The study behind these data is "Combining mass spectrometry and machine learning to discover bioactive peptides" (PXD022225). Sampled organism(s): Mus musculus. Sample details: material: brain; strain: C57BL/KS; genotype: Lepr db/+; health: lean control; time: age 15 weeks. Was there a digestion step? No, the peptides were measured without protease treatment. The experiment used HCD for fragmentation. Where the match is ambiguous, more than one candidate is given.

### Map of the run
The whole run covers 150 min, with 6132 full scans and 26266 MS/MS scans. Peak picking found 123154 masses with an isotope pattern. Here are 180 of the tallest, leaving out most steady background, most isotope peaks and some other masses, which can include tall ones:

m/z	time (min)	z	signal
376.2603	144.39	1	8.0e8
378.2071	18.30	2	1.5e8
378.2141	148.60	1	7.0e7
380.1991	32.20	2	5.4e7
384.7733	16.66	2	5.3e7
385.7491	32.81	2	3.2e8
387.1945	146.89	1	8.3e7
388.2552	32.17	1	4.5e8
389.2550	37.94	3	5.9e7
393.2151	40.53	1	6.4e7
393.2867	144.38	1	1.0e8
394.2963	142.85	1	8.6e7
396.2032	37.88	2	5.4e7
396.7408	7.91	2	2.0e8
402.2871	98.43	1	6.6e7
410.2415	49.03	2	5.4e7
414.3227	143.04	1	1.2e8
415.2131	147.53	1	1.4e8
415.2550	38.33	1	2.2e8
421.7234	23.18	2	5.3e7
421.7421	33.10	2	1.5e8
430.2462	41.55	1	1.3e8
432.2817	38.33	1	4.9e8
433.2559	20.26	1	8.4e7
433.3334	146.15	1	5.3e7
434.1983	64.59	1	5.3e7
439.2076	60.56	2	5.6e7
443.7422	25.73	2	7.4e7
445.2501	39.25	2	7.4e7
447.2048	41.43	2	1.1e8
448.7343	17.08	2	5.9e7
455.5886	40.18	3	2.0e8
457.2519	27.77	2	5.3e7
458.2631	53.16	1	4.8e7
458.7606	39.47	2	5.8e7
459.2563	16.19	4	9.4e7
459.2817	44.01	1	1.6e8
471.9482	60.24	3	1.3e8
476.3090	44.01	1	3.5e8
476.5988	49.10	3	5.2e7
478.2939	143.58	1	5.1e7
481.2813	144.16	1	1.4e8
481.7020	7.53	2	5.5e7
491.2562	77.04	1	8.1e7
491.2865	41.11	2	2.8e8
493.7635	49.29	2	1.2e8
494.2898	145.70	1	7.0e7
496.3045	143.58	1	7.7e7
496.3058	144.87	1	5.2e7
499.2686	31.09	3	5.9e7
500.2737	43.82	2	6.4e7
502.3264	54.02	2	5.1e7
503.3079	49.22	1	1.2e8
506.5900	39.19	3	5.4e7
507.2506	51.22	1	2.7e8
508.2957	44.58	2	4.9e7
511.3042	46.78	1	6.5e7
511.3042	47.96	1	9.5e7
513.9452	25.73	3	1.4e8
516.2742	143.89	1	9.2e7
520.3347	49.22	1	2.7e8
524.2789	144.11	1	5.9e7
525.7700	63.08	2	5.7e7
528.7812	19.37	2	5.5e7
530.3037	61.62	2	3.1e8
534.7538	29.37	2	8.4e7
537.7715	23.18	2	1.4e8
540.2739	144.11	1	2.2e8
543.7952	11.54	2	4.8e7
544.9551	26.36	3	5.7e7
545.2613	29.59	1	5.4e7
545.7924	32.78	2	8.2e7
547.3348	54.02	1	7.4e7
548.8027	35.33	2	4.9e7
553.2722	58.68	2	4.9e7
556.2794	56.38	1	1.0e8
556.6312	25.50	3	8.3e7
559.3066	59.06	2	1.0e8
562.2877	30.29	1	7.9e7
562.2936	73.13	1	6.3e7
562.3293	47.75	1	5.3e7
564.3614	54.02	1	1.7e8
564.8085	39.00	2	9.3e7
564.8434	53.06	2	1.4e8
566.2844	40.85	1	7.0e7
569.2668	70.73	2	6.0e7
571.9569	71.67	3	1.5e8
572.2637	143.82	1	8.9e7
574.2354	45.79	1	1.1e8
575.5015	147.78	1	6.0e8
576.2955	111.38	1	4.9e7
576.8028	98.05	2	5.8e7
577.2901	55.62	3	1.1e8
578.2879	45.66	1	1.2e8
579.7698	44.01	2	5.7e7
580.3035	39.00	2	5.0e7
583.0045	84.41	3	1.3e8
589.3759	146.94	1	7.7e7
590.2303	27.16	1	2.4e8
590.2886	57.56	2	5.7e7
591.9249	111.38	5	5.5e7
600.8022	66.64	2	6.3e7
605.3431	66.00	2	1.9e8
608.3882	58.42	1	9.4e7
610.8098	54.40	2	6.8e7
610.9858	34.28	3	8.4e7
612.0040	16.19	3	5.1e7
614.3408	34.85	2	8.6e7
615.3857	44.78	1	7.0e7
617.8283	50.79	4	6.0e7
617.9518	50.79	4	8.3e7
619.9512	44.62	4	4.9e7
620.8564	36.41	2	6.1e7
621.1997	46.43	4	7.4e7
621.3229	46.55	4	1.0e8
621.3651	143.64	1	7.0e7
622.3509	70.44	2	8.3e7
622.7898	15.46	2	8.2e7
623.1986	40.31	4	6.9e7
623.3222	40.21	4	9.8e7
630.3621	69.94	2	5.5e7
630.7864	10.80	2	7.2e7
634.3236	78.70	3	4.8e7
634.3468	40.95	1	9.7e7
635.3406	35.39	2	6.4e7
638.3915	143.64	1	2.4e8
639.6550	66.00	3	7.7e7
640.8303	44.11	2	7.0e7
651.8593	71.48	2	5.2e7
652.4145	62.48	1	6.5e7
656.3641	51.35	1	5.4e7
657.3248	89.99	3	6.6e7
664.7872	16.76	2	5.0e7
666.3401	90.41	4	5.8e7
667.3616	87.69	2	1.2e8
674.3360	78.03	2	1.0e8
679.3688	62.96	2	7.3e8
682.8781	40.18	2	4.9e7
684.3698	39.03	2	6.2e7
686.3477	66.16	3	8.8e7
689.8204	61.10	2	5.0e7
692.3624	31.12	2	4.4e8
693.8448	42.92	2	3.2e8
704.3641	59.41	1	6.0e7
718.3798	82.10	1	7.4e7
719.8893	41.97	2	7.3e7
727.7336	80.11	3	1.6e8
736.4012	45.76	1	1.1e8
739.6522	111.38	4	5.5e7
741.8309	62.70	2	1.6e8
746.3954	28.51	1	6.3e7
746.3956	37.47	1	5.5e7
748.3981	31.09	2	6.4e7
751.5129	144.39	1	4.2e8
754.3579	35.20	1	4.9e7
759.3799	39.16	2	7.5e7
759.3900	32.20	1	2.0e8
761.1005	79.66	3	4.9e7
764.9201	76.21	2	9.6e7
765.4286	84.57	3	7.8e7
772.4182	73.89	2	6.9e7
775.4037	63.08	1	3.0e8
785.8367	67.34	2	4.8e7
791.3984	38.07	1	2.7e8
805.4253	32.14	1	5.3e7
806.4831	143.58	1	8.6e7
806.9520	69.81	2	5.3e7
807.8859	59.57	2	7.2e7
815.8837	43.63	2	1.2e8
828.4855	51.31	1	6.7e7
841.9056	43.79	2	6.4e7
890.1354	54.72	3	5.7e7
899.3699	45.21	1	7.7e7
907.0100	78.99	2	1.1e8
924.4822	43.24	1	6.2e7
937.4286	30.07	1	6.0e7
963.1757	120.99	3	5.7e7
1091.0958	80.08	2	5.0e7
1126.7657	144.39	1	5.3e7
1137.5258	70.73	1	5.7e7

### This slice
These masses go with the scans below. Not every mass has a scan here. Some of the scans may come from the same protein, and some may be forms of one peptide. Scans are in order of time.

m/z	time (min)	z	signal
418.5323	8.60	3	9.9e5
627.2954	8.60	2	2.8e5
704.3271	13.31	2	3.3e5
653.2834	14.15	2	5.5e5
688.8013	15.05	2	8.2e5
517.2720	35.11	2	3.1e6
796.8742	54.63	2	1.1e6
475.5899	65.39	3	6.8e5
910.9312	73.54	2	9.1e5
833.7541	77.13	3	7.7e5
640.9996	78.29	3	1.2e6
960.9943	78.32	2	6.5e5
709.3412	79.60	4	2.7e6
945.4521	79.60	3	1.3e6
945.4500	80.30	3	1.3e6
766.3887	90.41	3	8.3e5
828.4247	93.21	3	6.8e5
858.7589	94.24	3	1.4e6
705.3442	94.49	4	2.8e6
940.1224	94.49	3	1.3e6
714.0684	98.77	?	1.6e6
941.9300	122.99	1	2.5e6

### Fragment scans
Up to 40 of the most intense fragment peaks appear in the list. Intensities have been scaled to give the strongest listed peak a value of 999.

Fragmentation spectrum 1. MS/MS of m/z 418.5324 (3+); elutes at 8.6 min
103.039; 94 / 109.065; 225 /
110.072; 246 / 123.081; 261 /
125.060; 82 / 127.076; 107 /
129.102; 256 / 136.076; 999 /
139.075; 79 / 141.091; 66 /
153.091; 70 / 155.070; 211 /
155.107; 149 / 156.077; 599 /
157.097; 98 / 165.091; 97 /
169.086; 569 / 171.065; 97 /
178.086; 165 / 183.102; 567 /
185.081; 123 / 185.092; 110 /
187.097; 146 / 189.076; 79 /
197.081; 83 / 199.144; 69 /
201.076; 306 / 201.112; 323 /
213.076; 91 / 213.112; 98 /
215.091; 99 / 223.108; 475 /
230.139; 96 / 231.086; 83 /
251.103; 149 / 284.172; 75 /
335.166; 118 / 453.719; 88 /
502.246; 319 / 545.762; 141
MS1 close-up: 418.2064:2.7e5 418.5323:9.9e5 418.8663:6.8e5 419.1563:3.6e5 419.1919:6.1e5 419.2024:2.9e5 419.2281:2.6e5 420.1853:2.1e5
Best hit: YSPSYKEDKH (confidence 0.99)
Ion assignments: 110.072 (imm H), 136.076 (imm Y), 156.077 (y1), 223.108 (a2), 251.103 (b2), 284.172 (y2), 335.166 (y8(3+)), 453.719 (y7(2+)), 502.246 (y8(2+)), 545.762 (y9(2+))

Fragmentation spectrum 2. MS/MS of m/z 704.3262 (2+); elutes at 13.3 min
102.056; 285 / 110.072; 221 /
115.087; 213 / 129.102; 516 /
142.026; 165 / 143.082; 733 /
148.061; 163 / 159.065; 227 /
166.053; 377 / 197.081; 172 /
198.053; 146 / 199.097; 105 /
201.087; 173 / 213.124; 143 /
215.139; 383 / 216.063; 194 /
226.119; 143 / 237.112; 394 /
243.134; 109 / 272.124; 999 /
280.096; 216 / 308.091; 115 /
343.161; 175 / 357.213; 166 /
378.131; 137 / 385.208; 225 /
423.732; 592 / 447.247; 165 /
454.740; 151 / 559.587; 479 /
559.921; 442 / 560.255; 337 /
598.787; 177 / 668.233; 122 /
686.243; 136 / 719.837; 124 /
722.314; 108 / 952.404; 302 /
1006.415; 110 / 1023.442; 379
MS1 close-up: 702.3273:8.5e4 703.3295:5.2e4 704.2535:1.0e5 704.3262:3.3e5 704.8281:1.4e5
Best hit: AAEIATEKEANNM(+15.99) (confidence 0.99)
Ion assignments: 102.056 (imm E), 115.087 (a2), 143.082 (b2), 166.053 (y1), 272.124 (b3), 280.096 (y2), 357.213 (a4), 385.208 (b4), 560.255 (y10-NH3(2+)), 722.314 (y6), 952.404 (y8), 1006.415 (y9-NH3), 1023.442 (y9)

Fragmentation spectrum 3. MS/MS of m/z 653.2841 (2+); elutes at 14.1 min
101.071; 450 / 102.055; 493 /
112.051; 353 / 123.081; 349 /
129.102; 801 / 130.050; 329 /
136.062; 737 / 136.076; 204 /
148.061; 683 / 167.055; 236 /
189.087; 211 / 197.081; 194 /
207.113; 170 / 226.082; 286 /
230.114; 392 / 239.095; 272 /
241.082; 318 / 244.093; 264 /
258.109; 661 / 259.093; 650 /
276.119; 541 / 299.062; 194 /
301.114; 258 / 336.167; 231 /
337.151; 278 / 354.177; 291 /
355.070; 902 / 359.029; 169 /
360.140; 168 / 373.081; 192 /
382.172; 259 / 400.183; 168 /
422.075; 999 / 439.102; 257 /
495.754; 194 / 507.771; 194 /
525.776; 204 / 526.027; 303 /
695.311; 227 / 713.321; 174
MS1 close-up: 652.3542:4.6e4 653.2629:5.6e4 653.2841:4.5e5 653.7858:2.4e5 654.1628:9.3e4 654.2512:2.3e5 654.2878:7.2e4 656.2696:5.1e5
Best hit: ENGVQNAESTQE (confidence 0.99)
Ion assignments: 101.071 (imm Q), 102.055 (a1), 130.050 (y1-H2O), 148.061 (y1), 226.082 (b2-H2O), 244.093 (b2), 258.109 (y2-H2O), 259.093 (y2-NH3), 276.119 (y2), 301.114 (b3), 360.140 (y3-NH3), 382.172 (b4-H2O), 400.183 (b4), 695.311 (b7-H2O), 713.321 (b7)

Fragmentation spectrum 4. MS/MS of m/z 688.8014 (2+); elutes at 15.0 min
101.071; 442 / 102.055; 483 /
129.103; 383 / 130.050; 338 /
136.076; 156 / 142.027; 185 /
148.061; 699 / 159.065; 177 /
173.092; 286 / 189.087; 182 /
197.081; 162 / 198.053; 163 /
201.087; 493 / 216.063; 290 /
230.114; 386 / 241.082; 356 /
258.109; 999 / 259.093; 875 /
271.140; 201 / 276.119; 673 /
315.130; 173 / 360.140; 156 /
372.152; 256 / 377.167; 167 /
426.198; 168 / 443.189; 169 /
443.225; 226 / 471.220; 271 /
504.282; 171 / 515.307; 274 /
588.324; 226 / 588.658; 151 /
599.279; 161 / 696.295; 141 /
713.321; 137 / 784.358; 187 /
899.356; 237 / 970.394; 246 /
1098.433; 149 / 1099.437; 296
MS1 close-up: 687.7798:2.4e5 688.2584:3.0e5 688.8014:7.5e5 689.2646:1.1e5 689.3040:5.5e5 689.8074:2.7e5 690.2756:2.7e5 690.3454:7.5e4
Relative to scan 3, this peptide measures about 71.03 Da heavier. The peaks in common include that scan's y1 and y2. Shifted by that mass: that scan's b2 to 315.130 (b3 here), b3 to 372.152 (b4 here), b4 to 471.220 (b5 here), b7 to 784.358 (b8 here).
Best hit: AENGVQNAESTQE (confidence 0.99)
Ion assignments: 101.071 (imm Q), 102.055 (imm E), 130.050 (y1-H2O), 148.061 (y1), 173.092 (a2), 189.087 (int(ST)), 201.087 (b2), 230.114 (int(TQ)), 258.109 (y2-H2O), 259.093 (y2-NH3), 271.140 (int(NGV)), 276.119 (y2), 315.130 (b3), 360.140 (y3-NH3), 372.152 (b4), 377.167 (y3), 443.189 (int(QNAE)), 443.225 (a5), 471.220 (b5), 599.279 (b6), 696.295 (b7-NH3), 713.321 (b7), 784.358 (b8)

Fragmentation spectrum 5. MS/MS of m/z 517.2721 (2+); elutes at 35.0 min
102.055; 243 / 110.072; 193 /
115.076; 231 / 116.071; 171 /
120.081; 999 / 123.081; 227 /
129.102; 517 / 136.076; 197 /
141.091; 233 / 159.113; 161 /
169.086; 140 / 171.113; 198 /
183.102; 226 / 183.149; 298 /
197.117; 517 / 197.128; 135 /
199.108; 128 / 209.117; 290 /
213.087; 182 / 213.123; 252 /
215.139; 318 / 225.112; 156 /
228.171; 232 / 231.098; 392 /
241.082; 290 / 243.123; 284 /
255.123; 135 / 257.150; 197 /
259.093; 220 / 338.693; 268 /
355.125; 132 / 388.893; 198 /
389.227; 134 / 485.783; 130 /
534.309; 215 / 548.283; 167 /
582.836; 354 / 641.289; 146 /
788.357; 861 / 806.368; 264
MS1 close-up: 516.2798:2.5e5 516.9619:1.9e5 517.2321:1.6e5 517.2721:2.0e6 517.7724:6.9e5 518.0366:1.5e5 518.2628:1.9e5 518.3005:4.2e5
Best hit: EENSAKFPI-(-0.98) (confidence 0.90)
Ion assignments: 102.055 (a1), 120.081 (imm F), 228.171 (y2), 231.098 (a2), 241.082 (b2-H2O), 259.093 (b2), 355.125 (b3-H2O), 641.289 (b6-H2O), 788.357 (b7-H2O), 806.368 (b7)

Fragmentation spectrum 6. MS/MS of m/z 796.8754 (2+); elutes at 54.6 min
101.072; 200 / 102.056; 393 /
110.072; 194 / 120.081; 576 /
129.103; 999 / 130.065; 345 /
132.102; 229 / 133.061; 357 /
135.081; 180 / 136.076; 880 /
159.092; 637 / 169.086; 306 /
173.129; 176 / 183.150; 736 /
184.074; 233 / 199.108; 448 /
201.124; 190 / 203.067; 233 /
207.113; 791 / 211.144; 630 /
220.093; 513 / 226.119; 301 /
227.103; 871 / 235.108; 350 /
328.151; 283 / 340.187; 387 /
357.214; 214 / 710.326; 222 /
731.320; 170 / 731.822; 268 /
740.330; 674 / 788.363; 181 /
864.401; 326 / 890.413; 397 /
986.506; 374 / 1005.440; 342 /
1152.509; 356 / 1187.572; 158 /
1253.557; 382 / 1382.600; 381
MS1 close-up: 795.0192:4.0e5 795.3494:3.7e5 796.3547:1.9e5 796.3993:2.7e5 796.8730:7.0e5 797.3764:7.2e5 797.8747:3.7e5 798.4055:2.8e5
Best hit: LPETFDAREQWSN (confidence 0.99)
Ion assignments: 101.072 (imm Q), 102.056 (imm E), 120.081 (imm F), 133.061 (y1), 159.092 (imm W), 183.150 (a2), 199.108 (int(PE-CO)), 203.067 (y2-NH3), 211.144 (b2), 220.093 (y2), 227.103 (int(PE)), 328.151 (int(PET)), 340.187 (b3), 731.320 (y12-H2O(2+)), 731.822 (y12-NH3(2+)), 740.330 (y12(2+)), 788.363 (p-NH3(2+)), 890.413 (y7), 1005.440 (y8), 1152.509 (y9), 1187.572 (b10), 1253.557 (y10), 1382.600 (y11)

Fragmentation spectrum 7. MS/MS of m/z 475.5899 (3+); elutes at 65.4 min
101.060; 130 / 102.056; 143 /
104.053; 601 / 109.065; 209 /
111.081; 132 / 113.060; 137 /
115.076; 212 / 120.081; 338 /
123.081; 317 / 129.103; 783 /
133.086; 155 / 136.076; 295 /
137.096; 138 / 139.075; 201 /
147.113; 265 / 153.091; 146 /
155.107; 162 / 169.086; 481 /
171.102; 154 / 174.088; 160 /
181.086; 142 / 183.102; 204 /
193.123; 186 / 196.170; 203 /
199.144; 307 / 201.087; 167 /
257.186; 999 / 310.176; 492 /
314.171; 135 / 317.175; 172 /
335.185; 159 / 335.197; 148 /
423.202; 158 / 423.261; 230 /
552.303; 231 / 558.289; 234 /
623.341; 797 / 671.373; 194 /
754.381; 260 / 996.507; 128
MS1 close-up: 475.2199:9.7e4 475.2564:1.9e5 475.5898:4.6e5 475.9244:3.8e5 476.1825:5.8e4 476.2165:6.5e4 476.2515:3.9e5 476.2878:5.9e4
Best hit: NSVKEIMAEIYK (confidence 0.99)
Ion assignments: 102.056 (imm E), 104.053 (imm M), 129.103 (y1-H2O), 136.076 (imm Y), 147.113 (y1), 174.088 (a2), 310.176 (y2), 314.171 (int(AEI)), 423.261 (y3), 552.303 (y4), 558.289 (b5), 623.341 (y5), 671.373 (b6), 754.381 (y6), 996.507 (y8)

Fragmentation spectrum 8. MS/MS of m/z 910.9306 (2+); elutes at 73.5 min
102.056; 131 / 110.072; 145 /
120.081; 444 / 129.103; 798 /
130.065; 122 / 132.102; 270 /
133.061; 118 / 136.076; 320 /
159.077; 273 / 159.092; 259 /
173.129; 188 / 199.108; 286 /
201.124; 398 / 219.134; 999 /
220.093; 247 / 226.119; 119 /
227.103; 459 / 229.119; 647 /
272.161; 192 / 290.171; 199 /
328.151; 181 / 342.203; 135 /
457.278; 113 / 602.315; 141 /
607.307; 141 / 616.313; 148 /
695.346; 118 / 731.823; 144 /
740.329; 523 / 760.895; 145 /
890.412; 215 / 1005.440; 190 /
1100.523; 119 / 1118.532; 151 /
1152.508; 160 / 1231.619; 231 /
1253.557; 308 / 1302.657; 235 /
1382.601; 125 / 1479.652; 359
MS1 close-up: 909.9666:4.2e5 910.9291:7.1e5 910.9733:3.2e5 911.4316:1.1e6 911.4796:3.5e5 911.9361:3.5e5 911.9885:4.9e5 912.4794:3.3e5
Compared with scan 6, this peptide measures about 228.11 Da heavier. The peaks in common include scan 6's y1, y2, y7, y8, y9, y10, y11 and y12(2+).
Best hit: IDLPETFDAREQWSN (confidence 0.99)
Ion assignments: 102.056 (imm E), 120.081 (imm F), 133.061 (y1), 159.092 (imm W), 199.108 (int(PE-CO)), 201.124 (a2), 220.093 (y2), 227.103 (int(PE)), 229.119 (b2), 328.151 (int(PET)), 342.203 (b3), 731.823 (y12-NH3(2+)), 740.329 (y12(2+)), 890.412 (y7), 1005.440 (y8), 1152.508 (y9), 1253.557 (y10), 1382.601 (y11), 1479.652 (y12)

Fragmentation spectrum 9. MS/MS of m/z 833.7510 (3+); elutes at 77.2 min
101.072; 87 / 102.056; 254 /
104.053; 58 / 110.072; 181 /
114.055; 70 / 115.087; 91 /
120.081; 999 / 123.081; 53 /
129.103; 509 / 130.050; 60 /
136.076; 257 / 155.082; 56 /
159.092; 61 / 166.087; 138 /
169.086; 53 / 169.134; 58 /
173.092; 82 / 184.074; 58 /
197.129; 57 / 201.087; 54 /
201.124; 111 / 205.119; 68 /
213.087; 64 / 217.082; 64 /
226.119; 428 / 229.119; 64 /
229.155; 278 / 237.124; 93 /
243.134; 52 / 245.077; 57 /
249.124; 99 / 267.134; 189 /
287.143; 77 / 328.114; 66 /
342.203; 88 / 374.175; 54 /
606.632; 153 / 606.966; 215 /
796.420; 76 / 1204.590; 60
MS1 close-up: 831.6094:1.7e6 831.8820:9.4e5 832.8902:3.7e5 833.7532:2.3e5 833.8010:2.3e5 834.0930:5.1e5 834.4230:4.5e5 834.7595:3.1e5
Best hit: VSNSVKEIM(+15.99)AEIYKNGPVEGAFT (confidence 0.60) or something else (confidence 0.40)
Ion assignments: 102.056 (y1-H2O), 104.053 (imm M), 120.081 (imm F), 136.076 (imm Y), 249.124 (y2-H2O), 267.134 (y2), 796.420 (b14-NH3(2+)), 1204.590 (b11)

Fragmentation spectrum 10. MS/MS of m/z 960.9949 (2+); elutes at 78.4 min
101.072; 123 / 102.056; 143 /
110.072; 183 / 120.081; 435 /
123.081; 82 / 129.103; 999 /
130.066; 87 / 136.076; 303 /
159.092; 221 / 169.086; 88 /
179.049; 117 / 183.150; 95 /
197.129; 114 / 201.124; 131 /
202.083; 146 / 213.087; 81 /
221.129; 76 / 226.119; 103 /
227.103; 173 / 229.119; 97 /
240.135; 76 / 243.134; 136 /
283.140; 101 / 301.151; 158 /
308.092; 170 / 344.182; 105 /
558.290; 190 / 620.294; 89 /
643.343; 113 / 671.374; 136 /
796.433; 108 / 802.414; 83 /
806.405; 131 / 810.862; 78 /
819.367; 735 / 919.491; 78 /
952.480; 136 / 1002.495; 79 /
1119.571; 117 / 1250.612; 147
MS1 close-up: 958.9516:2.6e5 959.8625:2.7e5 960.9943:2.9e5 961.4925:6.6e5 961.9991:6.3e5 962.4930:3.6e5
Relative to scan 7, this peptide measures about 496.23 Da heavier. Shared peaks include scan 7's b5 and b6. Shifted by that mass: that scan's y1 to 643.343 (y6 here), y2 to 806.405 (y7 here), y3 to 919.491 (y8 here), y5 to 1119.571 (y10 here), y6 to 1250.612 (y11 here).
Best hit: NSVKEIMAEIYKNGPVE (confidence 0.99)
Ion assignments: 102.056 (imm E), 136.076 (imm Y), 202.083 (b2), 229.119 (y2-H2O), 283.140 (b3-H2O), 301.151 (b3), 344.182 (y3), 558.290 (b5), 643.343 (y6), 671.374 (b6), 802.414 (b7), 806.405 (y7), 919.491 (y8), 952.480 (p-NH3(2+)), 1002.495 (b9), 1119.571 (y10), 1250.612 (y11)

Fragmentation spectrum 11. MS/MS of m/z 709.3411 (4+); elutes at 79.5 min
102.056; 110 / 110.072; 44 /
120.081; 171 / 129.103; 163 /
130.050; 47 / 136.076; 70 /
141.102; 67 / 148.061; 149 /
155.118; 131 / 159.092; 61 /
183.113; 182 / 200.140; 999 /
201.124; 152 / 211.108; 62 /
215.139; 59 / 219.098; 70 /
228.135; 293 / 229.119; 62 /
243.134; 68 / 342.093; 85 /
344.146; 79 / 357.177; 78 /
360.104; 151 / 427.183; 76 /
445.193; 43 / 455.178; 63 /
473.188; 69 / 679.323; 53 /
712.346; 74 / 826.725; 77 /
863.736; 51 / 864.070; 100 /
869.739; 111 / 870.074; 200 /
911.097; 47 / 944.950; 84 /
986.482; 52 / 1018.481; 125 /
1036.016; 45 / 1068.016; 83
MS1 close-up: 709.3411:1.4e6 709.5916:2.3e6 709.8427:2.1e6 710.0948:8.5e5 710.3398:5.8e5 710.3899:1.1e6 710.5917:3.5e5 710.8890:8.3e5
Best hit: NLEDDIVFNTFRM(+15.99)GKAFQKEDTAE (confidence 0.90)
Ion assignments: 102.056 (imm E), 120.081 (imm F), 130.050 (y1-H2O), 148.061 (y1), 200.140 (a2), 201.124 (int(DI-CO)), 211.108 (b2-NH3), 215.139 (int(LE-CO)), 219.098 (y2), 228.135 (b2), 229.119 (int(DI)), 243.134 (int(LE)), 342.093 (int(EDD-H2O)), 344.146 (int(DDI)), 357.177 (b3), 360.104 (int(EDD)), 455.178 (b4-NH3), 473.188 (int(LEDD)), 679.323 (y17(3+)), 712.346 (y18(3+)), 826.725 (y21(3+)), 869.739 (y22(3+)), 870.074 (y22(3+) iso1), 944.950 (y16(2+)), 986.482 (y17-CH4SO(2+)), 1018.481 (y17(2+)), 1036.016 (y18-CH4SO(2+)), 1068.016 (y18(2+))

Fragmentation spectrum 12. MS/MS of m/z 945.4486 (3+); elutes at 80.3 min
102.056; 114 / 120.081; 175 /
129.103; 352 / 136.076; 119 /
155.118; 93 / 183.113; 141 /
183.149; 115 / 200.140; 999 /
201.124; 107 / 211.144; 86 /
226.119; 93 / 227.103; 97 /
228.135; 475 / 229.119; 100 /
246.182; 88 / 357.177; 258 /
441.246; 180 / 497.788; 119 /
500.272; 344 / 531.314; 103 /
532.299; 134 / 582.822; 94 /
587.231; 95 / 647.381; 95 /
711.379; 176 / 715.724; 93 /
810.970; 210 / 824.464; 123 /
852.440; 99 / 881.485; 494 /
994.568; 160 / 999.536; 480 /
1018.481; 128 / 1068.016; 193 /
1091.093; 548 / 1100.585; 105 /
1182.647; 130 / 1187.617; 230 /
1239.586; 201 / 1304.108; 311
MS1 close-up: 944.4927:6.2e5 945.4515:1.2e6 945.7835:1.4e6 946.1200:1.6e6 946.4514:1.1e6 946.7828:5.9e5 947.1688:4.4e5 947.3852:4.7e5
Same neutral mass as scan 11, in a different charge state. Recurring here: that scan's b2, b3, y17(2+) and y18(2+).
Best hit: NLEDDIVFNTFRM(+15.99)GKAFQKEDTAE (confidence 0.60) or something else (confidence 0.40)
Ion assignments: 102.056 (imm E), 120.081 (imm F), 200.140 (a2), 228.135 (b2), 357.177 (b3), 587.231 (b5), 1018.481 (y17(2+)), 1068.016 (y18(2+)), 1239.586 (y21(2+)), 1304.108 (y22(2+))

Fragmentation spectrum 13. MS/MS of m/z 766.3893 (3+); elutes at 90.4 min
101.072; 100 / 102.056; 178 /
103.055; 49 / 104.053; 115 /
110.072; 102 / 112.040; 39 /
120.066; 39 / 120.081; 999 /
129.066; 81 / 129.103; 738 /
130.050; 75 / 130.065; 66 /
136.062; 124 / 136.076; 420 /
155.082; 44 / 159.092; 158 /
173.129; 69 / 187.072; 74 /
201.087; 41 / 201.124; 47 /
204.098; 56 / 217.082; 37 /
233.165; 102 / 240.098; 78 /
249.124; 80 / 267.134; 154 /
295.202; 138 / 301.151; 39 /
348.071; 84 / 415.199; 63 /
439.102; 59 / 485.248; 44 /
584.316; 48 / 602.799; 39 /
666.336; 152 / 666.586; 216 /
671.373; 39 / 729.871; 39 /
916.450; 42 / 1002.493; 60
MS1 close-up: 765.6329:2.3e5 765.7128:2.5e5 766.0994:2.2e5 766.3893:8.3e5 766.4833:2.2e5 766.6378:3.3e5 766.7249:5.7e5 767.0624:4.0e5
Compared with scan 10, the neutral mass is about 376.17 Da heavier. Shared peaks include that scan's b3, b6 and b9.
Best hit: NSVKEIMAEIYKNGPVEGAFT (confidence 0.90)
Ion assignments: 101.072 (int(GA-CO)), 102.056 (y1-H2O), 104.053 (imm M), 120.066 (y1), 120.081 (imm F), 129.066 (int(GA)), 136.076 (imm Y), 155.082 (int(GP)), 187.072 (int(EG)), 201.087 (int(AE)), 249.124 (y2-H2O), 267.134 (y2), 301.151 (b3), 671.373 (b6), 1002.493 (b9)

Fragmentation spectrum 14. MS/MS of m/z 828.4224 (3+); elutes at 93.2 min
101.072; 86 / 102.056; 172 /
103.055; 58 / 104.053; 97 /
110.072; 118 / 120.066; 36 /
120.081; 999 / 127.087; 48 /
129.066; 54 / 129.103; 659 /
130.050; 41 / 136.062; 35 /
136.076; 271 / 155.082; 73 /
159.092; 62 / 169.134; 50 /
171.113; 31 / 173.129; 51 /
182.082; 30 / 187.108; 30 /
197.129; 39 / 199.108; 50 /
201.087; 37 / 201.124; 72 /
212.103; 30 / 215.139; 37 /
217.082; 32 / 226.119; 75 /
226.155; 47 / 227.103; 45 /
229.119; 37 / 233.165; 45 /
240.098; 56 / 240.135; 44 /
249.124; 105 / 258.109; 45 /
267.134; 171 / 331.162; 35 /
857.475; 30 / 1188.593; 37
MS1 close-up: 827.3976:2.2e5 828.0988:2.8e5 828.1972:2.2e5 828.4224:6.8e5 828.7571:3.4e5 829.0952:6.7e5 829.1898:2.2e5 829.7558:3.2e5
Relative to scan 13, this peptide measures about 186.10 Da heavier. Recurring here: that scan's y1 and y2. Shifted by that mass: scan 13's b6 to 857.475 (b8 here), b9 to 1188.593 (b11 here).
Best hit: VSNSVKEIMAEIYKNGPVEGAFT (confidence 0.60) or something else (confidence 0.40)
Ion assignments: 101.072 (int(GA-CO)), 102.056 (y1-H2O), 104.053 (imm M), 120.066 (y1), 120.081 (imm F), 127.087 (int(GP-CO)), 129.066 (int(GA)), 136.076 (imm Y), 155.082 (int(GP)), 169.134 (int(PV-CO)), 187.108 (b2), 197.129 (int(PV)), 201.087 (int(AE)), 201.124 (int(VE-CO)), 229.119 (int(VE)), 240.098 (int(EGA-H2O)), 249.124 (y2-H2O), 258.109 (int(EGA)), 267.134 (y2), 857.475 (b8), 1188.593 (b11)

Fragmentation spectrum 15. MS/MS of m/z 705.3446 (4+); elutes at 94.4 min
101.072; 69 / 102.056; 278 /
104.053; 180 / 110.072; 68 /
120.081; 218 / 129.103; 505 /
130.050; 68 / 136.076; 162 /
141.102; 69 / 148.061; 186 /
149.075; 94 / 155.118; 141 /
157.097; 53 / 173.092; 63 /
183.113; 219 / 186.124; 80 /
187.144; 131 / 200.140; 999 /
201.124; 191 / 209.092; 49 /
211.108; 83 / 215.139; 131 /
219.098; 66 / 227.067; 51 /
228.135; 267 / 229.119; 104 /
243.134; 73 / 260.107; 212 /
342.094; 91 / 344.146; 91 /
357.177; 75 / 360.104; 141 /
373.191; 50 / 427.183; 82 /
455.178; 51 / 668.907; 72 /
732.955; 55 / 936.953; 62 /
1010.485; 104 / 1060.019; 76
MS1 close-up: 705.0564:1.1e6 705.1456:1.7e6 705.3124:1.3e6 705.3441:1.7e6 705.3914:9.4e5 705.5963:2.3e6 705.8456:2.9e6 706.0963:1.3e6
Against scan 11, this peptide measures about 15.99 Da lighter. Shared peaks include scan 11's b2, b3, y1 and y2. Moved by the same mass, divided by the ion's charge: scan 11's y16(2+) to 936.953, y17(2+) to 1010.485, y18(2+) to 1060.019.
Best hit: NLEDDIVFNTFRMGKAFQKEDTAE (confidence 0.90)
Ion assignments: 101.072 (imm Q), 102.056 (imm E), 104.053 (imm M), 120.081 (imm F), 130.050 (y1-H2O), 148.061 (y1), 173.092 (int(TA)), 186.124 (int(GK)), 200.140 (a2), 201.124 (int(DI-CO)), 211.108 (b2-NH3), 215.139 (int(LE-CO)), 219.098 (y2), 228.135 (b2), 229.119 (int(DI)), 243.134 (int(LE)), 342.094 (int(EDD-H2O)), 344.146 (int(DDI)), 357.177 (b3), 360.104 (int(EDD)), 455.178 (b4-NH3), 936.953 (y16(2+)), 1010.485 (y17(2+)), 1060.019 (y18(2+))

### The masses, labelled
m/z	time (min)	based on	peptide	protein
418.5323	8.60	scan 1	YSPSYKEDKH	Ctsb
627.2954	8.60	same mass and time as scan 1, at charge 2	YSPSYKEDKH	Ctsb
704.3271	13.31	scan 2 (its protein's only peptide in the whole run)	AAEIATEKEANNM(+15.99)	Cfap74 (rests on one peptide)
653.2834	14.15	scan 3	ENGVQNAESTQE	Pmch
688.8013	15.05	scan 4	AENGVQNAESTQE	Pmch
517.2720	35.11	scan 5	EENSAKFPI-(-0.98)	Pmch
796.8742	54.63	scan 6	LPETFDAREQWSN	Ctsb
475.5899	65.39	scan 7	NSVKEIMAEIYK	Ctsb
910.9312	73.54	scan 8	IDLPETFDAREQWSN	Ctsb
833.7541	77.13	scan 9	VSNSVKEIM(+15.99)AEIYKNGPVEGAFT (uncertain)	Ctsb, if the peptide is right
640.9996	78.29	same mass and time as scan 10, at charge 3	NSVKEIMAEIYKNGPVE	Ctsb
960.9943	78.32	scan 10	NSVKEIMAEIYKNGPVE	Ctsb
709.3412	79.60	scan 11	NLEDDIVFNTFRM(+15.99)GKAFQKEDTAE	Pmch
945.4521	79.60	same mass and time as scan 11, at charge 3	NLEDDIVFNTFRM(+15.99)GKAFQKEDTAE	Pmch
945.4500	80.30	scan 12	NLEDDIVFNTFRM(+15.99)GKAFQKEDTAE (uncertain)	Pmch, if the peptide is right
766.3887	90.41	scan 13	NSVKEIMAEIYKNGPVEGAFT	Ctsb
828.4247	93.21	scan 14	VSNSVKEIMAEIYKNGPVEGAFT (uncertain)	Ctsb, if the peptide is right
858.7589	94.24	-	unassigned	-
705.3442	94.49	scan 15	NLEDDIVFNTFRMGKAFQKEDTAE	Pmch
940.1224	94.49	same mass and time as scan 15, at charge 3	NLEDDIVFNTFRMGKAFQKEDTAE	Pmch
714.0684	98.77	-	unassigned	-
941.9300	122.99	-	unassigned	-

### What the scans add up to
- Scans 1, 6, 7, 8, 10 and 13: 6 peptides of Cathepsin B (Ctsb, P10605). These scans cover residues 78-92, 215-224 and 234-254 of its 339 residues. Scans 9 and 14 may belong here too.
- Scans 3, 4, 5, 11 and 15: 4 peptides of Pro-MCH (Pmch, P56942). These scans cover residues 32-55, 116-128 and 135-143 of its 165 residues. Scan 12 may belong here too.